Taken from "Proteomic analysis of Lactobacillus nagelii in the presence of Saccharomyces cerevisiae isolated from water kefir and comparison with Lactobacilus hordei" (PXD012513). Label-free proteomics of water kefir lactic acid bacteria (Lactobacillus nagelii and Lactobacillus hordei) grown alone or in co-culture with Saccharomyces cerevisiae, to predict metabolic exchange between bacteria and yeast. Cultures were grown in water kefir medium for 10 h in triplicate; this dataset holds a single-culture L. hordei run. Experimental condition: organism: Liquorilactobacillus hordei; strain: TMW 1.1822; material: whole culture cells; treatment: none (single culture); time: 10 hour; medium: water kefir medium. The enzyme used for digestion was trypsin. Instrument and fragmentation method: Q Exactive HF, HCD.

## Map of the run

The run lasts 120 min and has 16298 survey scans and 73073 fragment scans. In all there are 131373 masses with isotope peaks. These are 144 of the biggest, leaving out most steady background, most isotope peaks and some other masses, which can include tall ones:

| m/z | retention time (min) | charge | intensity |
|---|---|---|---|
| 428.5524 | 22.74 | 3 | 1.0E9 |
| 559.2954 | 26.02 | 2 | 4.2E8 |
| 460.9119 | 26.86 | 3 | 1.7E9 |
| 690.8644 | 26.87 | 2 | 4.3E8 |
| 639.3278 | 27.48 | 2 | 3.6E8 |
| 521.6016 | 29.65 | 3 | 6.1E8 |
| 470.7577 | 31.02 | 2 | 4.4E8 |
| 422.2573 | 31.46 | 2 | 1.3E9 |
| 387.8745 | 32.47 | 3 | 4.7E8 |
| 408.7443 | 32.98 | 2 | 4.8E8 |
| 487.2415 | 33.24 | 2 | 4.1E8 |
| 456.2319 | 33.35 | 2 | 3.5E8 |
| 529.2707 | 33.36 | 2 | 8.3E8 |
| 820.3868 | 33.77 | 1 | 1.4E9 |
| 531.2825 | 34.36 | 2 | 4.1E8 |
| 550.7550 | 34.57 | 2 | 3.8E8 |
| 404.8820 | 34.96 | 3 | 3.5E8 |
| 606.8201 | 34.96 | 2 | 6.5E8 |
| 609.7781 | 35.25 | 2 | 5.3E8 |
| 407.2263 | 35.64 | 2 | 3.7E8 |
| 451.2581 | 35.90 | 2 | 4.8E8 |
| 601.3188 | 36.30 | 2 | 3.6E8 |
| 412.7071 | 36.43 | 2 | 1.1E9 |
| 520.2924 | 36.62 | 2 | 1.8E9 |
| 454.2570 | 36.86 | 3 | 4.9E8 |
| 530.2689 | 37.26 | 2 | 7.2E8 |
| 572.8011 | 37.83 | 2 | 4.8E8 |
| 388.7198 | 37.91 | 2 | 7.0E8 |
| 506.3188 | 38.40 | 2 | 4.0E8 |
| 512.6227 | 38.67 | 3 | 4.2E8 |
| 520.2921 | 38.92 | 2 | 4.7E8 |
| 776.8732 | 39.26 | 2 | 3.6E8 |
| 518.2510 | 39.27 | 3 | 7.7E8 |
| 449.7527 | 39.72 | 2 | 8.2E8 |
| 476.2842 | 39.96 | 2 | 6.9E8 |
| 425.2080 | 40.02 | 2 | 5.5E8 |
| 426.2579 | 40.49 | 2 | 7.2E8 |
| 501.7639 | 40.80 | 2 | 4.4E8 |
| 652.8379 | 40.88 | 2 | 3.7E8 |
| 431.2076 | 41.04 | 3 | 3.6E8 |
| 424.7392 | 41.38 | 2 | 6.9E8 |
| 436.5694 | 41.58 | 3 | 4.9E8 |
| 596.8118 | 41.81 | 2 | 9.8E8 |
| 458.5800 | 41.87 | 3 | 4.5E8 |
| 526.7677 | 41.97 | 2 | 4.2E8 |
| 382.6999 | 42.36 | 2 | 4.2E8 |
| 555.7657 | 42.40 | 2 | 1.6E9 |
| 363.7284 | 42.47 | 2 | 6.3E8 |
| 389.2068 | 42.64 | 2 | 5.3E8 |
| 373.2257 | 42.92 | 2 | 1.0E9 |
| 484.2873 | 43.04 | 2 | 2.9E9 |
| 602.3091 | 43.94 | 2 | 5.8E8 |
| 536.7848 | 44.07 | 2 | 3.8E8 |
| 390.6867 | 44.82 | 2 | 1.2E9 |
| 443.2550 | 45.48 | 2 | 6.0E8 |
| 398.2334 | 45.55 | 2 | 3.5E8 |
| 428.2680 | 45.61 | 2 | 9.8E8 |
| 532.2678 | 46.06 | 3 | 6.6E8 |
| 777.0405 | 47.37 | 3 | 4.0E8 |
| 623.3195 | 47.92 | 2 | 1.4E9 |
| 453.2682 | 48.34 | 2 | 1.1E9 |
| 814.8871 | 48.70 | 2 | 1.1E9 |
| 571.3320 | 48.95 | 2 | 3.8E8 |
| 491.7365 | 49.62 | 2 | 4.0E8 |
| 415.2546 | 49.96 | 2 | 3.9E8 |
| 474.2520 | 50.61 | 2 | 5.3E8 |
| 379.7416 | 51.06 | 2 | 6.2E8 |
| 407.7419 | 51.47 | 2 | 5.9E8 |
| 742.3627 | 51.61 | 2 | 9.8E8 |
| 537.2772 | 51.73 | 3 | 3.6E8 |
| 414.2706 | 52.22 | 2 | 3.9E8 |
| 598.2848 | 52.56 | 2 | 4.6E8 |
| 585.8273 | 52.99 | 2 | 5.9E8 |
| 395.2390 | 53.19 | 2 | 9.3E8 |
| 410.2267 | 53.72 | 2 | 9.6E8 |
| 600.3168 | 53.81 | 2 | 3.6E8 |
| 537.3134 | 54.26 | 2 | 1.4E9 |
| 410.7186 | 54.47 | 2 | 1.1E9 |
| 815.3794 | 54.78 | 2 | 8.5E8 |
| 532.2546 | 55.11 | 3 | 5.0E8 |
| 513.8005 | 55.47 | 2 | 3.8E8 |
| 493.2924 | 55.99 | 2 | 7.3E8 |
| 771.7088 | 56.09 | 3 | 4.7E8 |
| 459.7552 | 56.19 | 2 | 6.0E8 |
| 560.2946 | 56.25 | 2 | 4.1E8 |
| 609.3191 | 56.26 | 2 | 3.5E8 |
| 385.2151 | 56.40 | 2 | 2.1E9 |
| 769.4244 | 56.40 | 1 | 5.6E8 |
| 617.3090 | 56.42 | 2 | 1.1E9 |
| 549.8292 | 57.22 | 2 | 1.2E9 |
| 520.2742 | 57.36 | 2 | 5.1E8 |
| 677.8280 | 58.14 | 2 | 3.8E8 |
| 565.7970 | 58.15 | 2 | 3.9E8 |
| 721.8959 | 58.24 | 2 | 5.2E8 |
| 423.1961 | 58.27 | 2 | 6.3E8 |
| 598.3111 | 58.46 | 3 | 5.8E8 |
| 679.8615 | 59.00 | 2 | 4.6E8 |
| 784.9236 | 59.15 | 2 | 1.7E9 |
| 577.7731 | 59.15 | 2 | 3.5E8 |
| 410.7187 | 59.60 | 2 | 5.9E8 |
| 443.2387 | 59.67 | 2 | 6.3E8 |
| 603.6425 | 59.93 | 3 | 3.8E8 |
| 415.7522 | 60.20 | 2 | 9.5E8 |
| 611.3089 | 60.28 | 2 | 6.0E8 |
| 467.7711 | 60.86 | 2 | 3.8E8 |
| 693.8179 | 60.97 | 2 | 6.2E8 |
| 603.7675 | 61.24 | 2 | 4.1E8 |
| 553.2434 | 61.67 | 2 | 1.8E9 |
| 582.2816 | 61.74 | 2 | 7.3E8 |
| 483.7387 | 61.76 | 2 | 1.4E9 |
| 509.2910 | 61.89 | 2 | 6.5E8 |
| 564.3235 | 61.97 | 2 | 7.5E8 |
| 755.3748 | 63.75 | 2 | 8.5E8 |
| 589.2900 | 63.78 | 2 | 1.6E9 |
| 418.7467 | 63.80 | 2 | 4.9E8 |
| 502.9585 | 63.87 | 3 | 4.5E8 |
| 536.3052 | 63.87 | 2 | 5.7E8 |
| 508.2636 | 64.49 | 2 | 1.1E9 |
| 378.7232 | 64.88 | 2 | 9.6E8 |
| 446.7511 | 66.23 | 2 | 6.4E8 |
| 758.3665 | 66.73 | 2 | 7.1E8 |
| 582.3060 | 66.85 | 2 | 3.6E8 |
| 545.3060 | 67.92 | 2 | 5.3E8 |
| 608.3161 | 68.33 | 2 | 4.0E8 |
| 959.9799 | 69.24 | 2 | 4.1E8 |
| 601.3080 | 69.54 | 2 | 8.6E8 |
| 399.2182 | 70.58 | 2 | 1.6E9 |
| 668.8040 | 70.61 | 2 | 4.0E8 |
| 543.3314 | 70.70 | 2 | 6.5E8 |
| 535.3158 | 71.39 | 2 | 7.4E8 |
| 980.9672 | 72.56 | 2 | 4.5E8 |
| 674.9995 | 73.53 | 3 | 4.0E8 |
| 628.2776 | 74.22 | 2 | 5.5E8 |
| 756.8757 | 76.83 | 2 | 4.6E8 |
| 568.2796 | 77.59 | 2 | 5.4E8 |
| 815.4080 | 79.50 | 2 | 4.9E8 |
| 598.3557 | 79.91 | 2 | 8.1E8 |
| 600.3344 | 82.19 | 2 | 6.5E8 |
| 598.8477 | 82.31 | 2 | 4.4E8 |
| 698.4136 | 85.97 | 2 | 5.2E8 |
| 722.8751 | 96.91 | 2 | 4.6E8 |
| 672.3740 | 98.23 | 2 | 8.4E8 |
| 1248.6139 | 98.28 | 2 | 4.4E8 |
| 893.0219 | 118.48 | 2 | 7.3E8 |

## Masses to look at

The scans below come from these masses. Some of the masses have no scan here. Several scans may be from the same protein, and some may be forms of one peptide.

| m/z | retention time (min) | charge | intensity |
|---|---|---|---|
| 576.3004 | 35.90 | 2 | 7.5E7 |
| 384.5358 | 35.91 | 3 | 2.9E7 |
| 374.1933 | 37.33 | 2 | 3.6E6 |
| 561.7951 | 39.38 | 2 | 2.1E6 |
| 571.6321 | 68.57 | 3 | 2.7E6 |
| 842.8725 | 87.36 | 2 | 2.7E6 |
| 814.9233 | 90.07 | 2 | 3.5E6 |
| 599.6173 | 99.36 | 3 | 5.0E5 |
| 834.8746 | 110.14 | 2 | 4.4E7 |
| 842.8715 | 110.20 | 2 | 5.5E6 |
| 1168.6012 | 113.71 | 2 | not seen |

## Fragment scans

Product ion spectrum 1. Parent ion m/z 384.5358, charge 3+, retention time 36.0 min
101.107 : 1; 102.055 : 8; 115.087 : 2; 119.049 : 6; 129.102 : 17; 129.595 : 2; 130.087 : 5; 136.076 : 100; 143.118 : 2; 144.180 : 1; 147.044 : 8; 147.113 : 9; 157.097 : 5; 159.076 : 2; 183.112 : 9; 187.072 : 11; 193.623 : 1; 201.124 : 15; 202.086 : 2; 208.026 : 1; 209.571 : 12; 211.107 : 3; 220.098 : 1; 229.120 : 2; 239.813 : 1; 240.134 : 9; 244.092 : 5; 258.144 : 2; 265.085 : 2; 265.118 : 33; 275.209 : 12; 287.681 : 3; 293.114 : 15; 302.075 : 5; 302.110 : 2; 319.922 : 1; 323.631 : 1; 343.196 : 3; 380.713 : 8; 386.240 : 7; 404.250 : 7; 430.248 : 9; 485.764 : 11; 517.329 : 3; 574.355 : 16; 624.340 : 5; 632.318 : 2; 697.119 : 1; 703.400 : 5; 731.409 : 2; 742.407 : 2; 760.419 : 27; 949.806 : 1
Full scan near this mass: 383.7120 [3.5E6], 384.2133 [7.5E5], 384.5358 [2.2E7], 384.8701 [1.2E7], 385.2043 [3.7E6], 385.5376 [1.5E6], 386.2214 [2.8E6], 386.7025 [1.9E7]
Fragment annotation:
imm. K: 101.107
imm. E: 102.055
y1-H2O+: 129.102
y2-NH3++: 129.595
y1-NH3+: 130.087
imm. Y: 136.076
y1+: 147.113
internal VG: 157.097
internal GE-CO: 159.076
internal GE: 187.072
y3-H2O++: 193.623
internal EV-CO: 201.124
internal EV-H2O: 211.107
internal EV: 229.120
internal EK-H2O: 240.134
internal GEG: 244.092
internal EK: 258.144
a2+: 265.118
y2+: 275.209
y5++: 287.681
b2+: 293.114
y6-H2O++: 343.196
y7++: 380.713
y3-H2O+: 386.240
y3+: 404.250
y8++: 430.248
y9-H2O++: 485.764
y4+: 517.329
y5+: 574.355
y6+: 703.400
y7-H2O+: 742.407
y7+: 760.419
Match: YEVGEGIEKK
Probability correct: 0.99
Alternatives: none close
Source protein: Elongation factor Ts (tsf, A0A3Q8CM13, Liquorilactobacillus hordei)

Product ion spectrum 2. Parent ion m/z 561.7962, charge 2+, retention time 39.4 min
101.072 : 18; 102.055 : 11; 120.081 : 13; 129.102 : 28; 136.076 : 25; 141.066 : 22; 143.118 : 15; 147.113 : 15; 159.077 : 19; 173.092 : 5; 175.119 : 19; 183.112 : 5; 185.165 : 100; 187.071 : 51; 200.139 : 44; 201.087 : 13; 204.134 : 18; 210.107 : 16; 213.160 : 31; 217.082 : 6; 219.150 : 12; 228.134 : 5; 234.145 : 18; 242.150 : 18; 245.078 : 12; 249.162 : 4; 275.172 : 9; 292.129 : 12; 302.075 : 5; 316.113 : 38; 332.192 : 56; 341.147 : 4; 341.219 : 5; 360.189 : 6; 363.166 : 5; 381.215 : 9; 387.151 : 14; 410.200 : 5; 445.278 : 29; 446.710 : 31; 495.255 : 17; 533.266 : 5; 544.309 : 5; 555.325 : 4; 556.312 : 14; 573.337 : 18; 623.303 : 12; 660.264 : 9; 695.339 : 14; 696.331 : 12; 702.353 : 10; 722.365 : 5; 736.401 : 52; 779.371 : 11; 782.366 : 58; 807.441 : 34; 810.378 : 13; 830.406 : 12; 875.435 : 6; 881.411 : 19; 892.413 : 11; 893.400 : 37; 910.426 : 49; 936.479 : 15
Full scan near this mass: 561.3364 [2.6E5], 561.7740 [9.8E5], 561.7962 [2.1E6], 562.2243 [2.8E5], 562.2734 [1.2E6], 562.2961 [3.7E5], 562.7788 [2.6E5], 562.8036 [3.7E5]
Fragment annotation:
imm. Q: 101.072
imm. E: 102.055
imm. F: 120.081
y1-H2O+: 129.102
y1+: 147.113
a2+: 185.165
b2+: 213.160
y2+: 234.145
b3+: 341.219
y3+: 381.215
y8-H2O++: 446.710
y4+: 495.255
y6+: 695.339
y7+: 782.366
y8-H2O+: 892.413
y8-NH3+: 893.400
y8+: 910.426
Match: VIQSAENFSK
Probability correct: 0.90
Alternatives: none close
Source protein: biotin carboxylase (BSQ49_01270, A0A3Q8C8G9, Liquorilactobacillus hordei)
Another precursor seems to contribute: GAIANYEAGTR [z=2] - y1+ 175.119, b3+ 242.150, y5+ 533.266, y6+ 696.331, y7+ 810.378, y8+ 881.411

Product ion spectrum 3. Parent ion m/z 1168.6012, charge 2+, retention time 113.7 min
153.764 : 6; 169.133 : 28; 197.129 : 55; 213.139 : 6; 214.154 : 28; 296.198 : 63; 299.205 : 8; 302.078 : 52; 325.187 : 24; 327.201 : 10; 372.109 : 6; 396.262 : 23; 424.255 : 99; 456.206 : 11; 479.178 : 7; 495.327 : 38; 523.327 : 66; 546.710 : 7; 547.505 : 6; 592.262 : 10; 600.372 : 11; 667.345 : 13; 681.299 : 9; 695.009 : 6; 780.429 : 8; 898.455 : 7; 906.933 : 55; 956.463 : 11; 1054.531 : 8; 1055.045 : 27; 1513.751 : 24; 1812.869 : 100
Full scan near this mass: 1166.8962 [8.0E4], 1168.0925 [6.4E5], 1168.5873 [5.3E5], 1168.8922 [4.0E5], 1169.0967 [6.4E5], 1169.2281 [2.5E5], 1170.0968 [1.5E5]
Fragment annotation:
internal VP-CO: 169.133
internal VP: 197.129
internal VPV: 296.198
b4+: 325.187
a5+: 396.262
b5+: 424.255
a6+: 495.327
b6+: 523.327
y7+: 667.345
y8+: 780.429
y18++: 906.933
y19++: 956.463
y21++: 1054.531
b19+: 1812.869
Match: AGVPVVPGGDTEFTDLISGSAFAK with an M+1 precursor
Probability correct: 0.90
Alternatives: none close
Source protein: biotin carboxylase (BSQ49_01270, A0A3Q8C8G9, Liquorilactobacillus hordei)

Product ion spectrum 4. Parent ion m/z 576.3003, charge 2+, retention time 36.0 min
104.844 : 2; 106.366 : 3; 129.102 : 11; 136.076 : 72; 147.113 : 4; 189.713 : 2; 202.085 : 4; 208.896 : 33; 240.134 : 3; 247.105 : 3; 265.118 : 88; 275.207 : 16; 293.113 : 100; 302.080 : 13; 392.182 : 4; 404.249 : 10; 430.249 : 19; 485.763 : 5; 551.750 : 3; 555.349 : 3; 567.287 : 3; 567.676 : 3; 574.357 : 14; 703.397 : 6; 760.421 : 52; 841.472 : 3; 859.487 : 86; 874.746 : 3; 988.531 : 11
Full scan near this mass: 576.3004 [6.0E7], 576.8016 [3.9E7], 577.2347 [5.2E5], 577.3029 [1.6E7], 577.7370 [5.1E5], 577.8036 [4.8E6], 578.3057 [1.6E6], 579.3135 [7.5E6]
The same neutral mass as scan 1, in a different charge state and at about the same time. Recurring here: that scan's b2+, y1+, y2+, y3+, y5+, y6+, y7+ and y8++.
Fragment annotation:
y1-H2O+: 129.102
imm. Y: 136.076
y1+: 147.113
a2+: 265.118
y2+: 275.207
b2+: 293.113
b3+: 392.182
y3+: 404.249
y8++: 430.249
y9-H2O++: 485.763
y5+: 574.357
y6+: 703.397
y7+: 760.421
y8-H2O+: 841.472
y8+: 859.487
y9+: 988.531
Match: YEVGEGIEKK
Probability correct: 0.99
Alternatives: none close
Source protein: Elongation factor Ts (tsf, A0A3Q8CM13, Liquorilactobacillus hordei)

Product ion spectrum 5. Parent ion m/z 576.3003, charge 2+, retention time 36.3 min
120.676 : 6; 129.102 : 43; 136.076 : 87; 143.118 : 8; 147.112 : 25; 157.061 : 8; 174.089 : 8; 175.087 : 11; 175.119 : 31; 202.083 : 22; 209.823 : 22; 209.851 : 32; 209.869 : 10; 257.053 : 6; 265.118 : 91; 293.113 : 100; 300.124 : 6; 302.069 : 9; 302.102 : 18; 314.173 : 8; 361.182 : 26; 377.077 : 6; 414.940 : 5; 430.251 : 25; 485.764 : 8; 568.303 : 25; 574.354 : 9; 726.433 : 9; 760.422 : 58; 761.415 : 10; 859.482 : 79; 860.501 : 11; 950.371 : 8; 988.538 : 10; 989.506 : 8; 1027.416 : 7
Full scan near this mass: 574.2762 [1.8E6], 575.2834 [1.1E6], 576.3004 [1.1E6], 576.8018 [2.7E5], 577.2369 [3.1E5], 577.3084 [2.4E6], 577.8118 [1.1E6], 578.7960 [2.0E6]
Same precursor as scan 4 and at about the same time. The peaks in common include scan 4's b2+, y1+, y5+, y7+, y8+, y8++ and y9+.
Fragment annotation:
y1-H2O+: 129.102
imm. Y: 136.076
y1+: 147.112
a2+: 265.118
b2+: 293.113
y8++: 430.251
y9-H2O++: 485.764
y5+: 574.354
y7+: 760.422
y8+: 859.482
y9+: 988.538
Match: YEVGEGIEKK
Probability correct: 0.99
Alternatives: none close
Source protein: Elongation factor Ts (tsf, A0A3Q8CM13, Liquorilactobacillus hordei)

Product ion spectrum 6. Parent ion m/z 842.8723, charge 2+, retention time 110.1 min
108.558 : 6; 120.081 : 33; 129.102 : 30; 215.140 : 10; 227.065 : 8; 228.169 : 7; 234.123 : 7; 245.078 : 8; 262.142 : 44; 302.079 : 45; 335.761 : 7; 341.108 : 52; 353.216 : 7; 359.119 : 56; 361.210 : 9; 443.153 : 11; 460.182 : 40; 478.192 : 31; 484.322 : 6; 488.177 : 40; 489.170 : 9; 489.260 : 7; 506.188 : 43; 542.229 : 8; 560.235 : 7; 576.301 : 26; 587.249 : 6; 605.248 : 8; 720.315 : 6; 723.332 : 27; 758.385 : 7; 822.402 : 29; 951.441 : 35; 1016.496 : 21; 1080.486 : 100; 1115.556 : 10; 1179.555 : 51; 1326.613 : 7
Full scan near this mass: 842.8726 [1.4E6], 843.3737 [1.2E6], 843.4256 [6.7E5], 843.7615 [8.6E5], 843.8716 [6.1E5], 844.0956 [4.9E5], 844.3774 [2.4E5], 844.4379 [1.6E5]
Fragment annotation:
imm. F: 120.081
b2-H2O+: 227.065
internal VK: 228.169
b2+: 245.078
y2+: 262.142
b3-H2O+: 341.108
b3+: 359.119
y3+: 361.210
a4+: 478.192
b4-H2O+: 488.177
b4-NH3+: 489.170
y4+: 489.260
b4+: 506.188
y5+: 576.301
b5-H2O+: 587.249
b5+: 605.248
y6+: 723.332
y7+: 822.402
y8+: 951.441
y9+: 1080.486
y10-CH4SO+: 1115.556
y10+: 1179.555
y11+: 1326.613
Match: EDNFVEEVM(+15.99)SQVKD
Probability correct: 0.99
Alternatives: none close
Source protein: Elongation factor Ts (tsf, A0A3Q8CM13, Liquorilactobacillus hordei)

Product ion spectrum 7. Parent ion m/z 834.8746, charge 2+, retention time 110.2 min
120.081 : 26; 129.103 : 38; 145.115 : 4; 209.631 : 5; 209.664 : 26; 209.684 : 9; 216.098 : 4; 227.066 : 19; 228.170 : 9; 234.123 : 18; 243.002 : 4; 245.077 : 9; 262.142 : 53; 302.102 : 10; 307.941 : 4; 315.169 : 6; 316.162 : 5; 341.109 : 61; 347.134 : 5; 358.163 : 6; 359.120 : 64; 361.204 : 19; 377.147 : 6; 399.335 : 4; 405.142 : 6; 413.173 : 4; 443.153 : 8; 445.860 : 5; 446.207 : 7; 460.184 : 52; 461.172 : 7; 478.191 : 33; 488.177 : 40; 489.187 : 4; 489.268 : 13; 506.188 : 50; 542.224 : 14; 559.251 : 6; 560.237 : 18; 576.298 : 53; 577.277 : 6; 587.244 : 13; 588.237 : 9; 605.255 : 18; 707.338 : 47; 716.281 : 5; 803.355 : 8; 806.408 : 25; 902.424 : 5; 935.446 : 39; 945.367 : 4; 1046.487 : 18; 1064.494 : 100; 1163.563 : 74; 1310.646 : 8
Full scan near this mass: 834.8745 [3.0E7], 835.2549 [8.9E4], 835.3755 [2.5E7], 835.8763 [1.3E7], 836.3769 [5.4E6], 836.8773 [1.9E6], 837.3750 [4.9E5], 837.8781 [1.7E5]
Compared with scan 6, the neutral mass is about 16.00 Da lighter. Recurring here: that scan's b2+, b3+, b4+, b5+, y2+, y3+, y4+ and y5+. Shifted by that mass: that scan's y6+ to 707.338, y7+ to 806.408, y8+ to 935.446, y9+ to 1064.494, y10+ to 1163.563.
Fragment annotation:
imm. F: 120.081
internal SQ: 216.098
b2-H2O+: 227.066
internal VK: 228.170
b2+: 245.077
y2+: 262.142
internal SQV: 315.169
b3-H2O+: 341.109
internal VEE: 358.163
b3+: 359.120
y3+: 361.204
internal DNF: 377.147
internal VMSQ: 446.207
a4+: 478.191
b4-H2O+: 488.177
y4+: 489.268
b4+: 506.188
y5+: 576.298
b5-H2O+: 587.244
b5-NH3+: 588.237
b5+: 605.255
y6+: 707.338
b6-H2O+: 716.281
y7+: 806.408
y8+: 935.446
y9-H2O+: 1046.487
y9+: 1064.494
y10+: 1163.563
y11+: 1310.646
Match: EDNFVEEVMSQVKD
Probability correct: 0.99
Alternatives: none close
Source protein: Elongation factor Ts (tsf, A0A3Q8CM13, Liquorilactobacillus hordei)

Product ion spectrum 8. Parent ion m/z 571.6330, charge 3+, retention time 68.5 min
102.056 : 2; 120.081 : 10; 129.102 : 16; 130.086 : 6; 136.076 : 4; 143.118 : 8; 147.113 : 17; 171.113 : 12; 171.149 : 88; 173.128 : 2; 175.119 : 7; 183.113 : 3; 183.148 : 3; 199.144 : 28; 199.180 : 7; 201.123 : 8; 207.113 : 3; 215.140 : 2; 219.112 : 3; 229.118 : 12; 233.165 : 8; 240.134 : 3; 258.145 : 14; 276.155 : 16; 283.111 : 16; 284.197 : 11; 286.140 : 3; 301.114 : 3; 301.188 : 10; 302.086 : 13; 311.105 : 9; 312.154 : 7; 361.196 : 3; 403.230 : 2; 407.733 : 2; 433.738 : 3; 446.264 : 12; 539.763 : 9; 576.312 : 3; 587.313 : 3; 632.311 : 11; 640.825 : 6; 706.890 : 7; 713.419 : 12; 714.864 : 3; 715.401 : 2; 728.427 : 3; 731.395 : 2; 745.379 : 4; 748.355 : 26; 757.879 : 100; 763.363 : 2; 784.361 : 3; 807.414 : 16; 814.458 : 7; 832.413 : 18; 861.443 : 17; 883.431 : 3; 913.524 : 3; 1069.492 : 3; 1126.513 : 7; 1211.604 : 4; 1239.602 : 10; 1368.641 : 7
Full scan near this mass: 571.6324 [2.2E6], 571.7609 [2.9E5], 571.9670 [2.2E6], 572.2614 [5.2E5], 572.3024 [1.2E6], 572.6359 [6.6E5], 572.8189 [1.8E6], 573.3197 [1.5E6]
Fragment annotation:
imm. E: 102.056
imm. F: 120.081
y1-H2O+: 129.102
y1-NH3+: 130.086
imm. Y: 136.076
internal GI-CO: 143.118
y1+: 147.113
internal GI: 171.113
a2+: 171.149
b2+: 199.144
internal EV-CO: 201.123
internal EV: 229.118
y2-H2O+: 258.145
y2+: 276.155
internal EVG: 286.140
y4+: 446.264
y11-NH3++: 632.311
y11++: 640.825
y7+: 731.395
y13++: 757.879
y14++: 807.414
Match: VVSFTRYEVGEGIEK
Probability correct: 0.99
Alternatives: none close
Source protein: Elongation factor Ts (tsf, A0A3Q8CM13, Liquorilactobacillus hordei)

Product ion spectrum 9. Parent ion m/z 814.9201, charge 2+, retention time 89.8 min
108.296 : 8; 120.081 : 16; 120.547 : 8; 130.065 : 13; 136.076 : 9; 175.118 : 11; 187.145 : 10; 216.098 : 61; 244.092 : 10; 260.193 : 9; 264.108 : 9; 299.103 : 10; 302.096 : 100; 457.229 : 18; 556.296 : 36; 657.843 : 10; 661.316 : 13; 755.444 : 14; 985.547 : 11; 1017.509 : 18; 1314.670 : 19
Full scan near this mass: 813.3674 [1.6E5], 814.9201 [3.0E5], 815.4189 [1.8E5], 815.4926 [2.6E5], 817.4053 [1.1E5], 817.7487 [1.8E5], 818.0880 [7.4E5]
Fragment annotation: no assignments
Match: no reliable match

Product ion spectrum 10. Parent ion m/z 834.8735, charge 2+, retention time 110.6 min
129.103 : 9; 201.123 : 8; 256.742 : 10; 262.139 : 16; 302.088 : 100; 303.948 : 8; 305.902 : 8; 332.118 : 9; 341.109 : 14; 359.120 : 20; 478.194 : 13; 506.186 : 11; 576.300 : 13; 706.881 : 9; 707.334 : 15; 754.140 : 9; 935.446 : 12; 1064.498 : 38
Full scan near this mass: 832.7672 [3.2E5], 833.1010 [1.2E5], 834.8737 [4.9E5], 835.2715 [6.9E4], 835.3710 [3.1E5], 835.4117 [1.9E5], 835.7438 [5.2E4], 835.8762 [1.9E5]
The same precursor as scan 7 and at about the same time. Shared peaks include that scan's b3+, b4+, y2+, y5+, y6+, y8+ and y9+.
Fragment annotation:
y2+: 262.139
b3-H2O+: 341.109
b3+: 359.120
a4+: 478.194
b4+: 506.186
y5+: 576.300
y6+: 707.334
y8+: 935.446
y9+: 1064.498
Match: EDNFVEEVMSQVKD
Probability correct: 0.99
Alternatives: none close
Source protein: Elongation factor Ts (tsf, A0A3Q8CM13, Liquorilactobacillus hordei)

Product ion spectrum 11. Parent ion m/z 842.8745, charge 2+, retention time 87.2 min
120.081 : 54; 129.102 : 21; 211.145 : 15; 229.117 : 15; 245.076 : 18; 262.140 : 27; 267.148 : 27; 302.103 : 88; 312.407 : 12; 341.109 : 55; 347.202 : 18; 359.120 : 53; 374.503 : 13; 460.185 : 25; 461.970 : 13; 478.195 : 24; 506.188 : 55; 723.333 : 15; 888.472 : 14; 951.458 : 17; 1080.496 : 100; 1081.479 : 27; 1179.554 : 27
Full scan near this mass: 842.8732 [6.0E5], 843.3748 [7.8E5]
The same precursor as scan 6, but 23 min earlier. The peaks in common include scan 6's b2+, b3+, b4+, y2+, y6+, y9+ and y10+.
Fragment annotation:
imm. F: 120.081
internal VE: 229.117
b2+: 245.076
y2+: 262.140
b3-H2O+: 341.109
b3+: 359.120
a4+: 478.195
b4+: 506.188
y6+: 723.333
y9+: 1080.496
y10+: 1179.554
Match: EDNFVEEVM(+15.99)SQVKD
Probability correct: 0.99
Alternatives: none close
Source protein: Elongation factor Ts (tsf, A0A3Q8CM13, Liquorilactobacillus hordei)

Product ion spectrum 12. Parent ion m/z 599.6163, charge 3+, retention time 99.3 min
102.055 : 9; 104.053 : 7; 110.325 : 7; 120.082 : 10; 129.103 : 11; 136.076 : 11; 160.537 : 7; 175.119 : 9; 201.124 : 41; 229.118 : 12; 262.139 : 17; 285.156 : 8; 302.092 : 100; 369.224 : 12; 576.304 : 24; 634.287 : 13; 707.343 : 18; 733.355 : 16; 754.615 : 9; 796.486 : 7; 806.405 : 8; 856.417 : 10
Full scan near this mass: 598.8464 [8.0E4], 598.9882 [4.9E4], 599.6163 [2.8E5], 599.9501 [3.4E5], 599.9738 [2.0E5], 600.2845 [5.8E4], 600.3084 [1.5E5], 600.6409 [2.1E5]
Relative to scan 7, the neutral mass is about 128.09 Da heavier. The peaks in common include scan 7's y2+, y5+, y6+ and y7+. Moved by the same mass: that scan's b4+ to 634.287 (b5+ here), b5+ to 733.355 (b6+ here).
Fragment annotation:
imm. E: 102.055
imm. M: 104.053
imm. F: 120.082
y2+: 262.139
y5+: 576.304
b5+: 634.287
y6+: 707.343
b6+: 733.355
y7+: 806.405
Match: KEDNFVEEVMSQVKD
Probability correct: 0.90
Alternatives: none close
Source protein: Elongation factor Ts (tsf, A0A3Q8CM13, Liquorilactobacillus hordei)

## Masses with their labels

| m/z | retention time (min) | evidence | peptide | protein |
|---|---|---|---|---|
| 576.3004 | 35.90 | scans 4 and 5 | YEVGEGIEKK | tsf |
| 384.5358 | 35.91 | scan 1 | YEVGEGIEKK | tsf |
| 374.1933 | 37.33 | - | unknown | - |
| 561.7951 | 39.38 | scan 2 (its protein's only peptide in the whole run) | VIQSAENFSK | biotin carboxylase (A0A3Q8C8G9) (rests on one peptide) |
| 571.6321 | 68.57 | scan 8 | VVSFTRYEVGEGIEK | tsf |
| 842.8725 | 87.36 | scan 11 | EDNFVEEVM(+15.99)SQVKD | tsf |
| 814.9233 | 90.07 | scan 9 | unknown | - |
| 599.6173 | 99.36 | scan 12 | KEDNFVEEVMSQVKD | tsf |
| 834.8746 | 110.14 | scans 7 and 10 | EDNFVEEVMSQVKD | tsf |
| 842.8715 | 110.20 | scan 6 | EDNFVEEVM(+15.99)SQVKD | tsf |
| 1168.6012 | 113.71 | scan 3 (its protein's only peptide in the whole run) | AGVPVVPGGDTEFTDLISGSAFAK with an M+1 precursor | biotin carboxylase (A0A3Q8C8G9) (rests on one peptide) |

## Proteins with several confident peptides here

- Scans 1, 4, 5, 6, 7, 8, 10, 11 and 12: 4 peptides of Elongation factor Ts (tsf, A0A3Q8CM13, Liquorilactobacillus hordei). These scans cover residues 263-292 of its 292 residues.
- Scans 2 and 3: 2 peptides of biotin carboxylase (BSQ49_01270, A0A3Q8C8G9, Liquorilactobacillus hordei). These scans cover residues 125-148 and 169-178 of its 439 residues.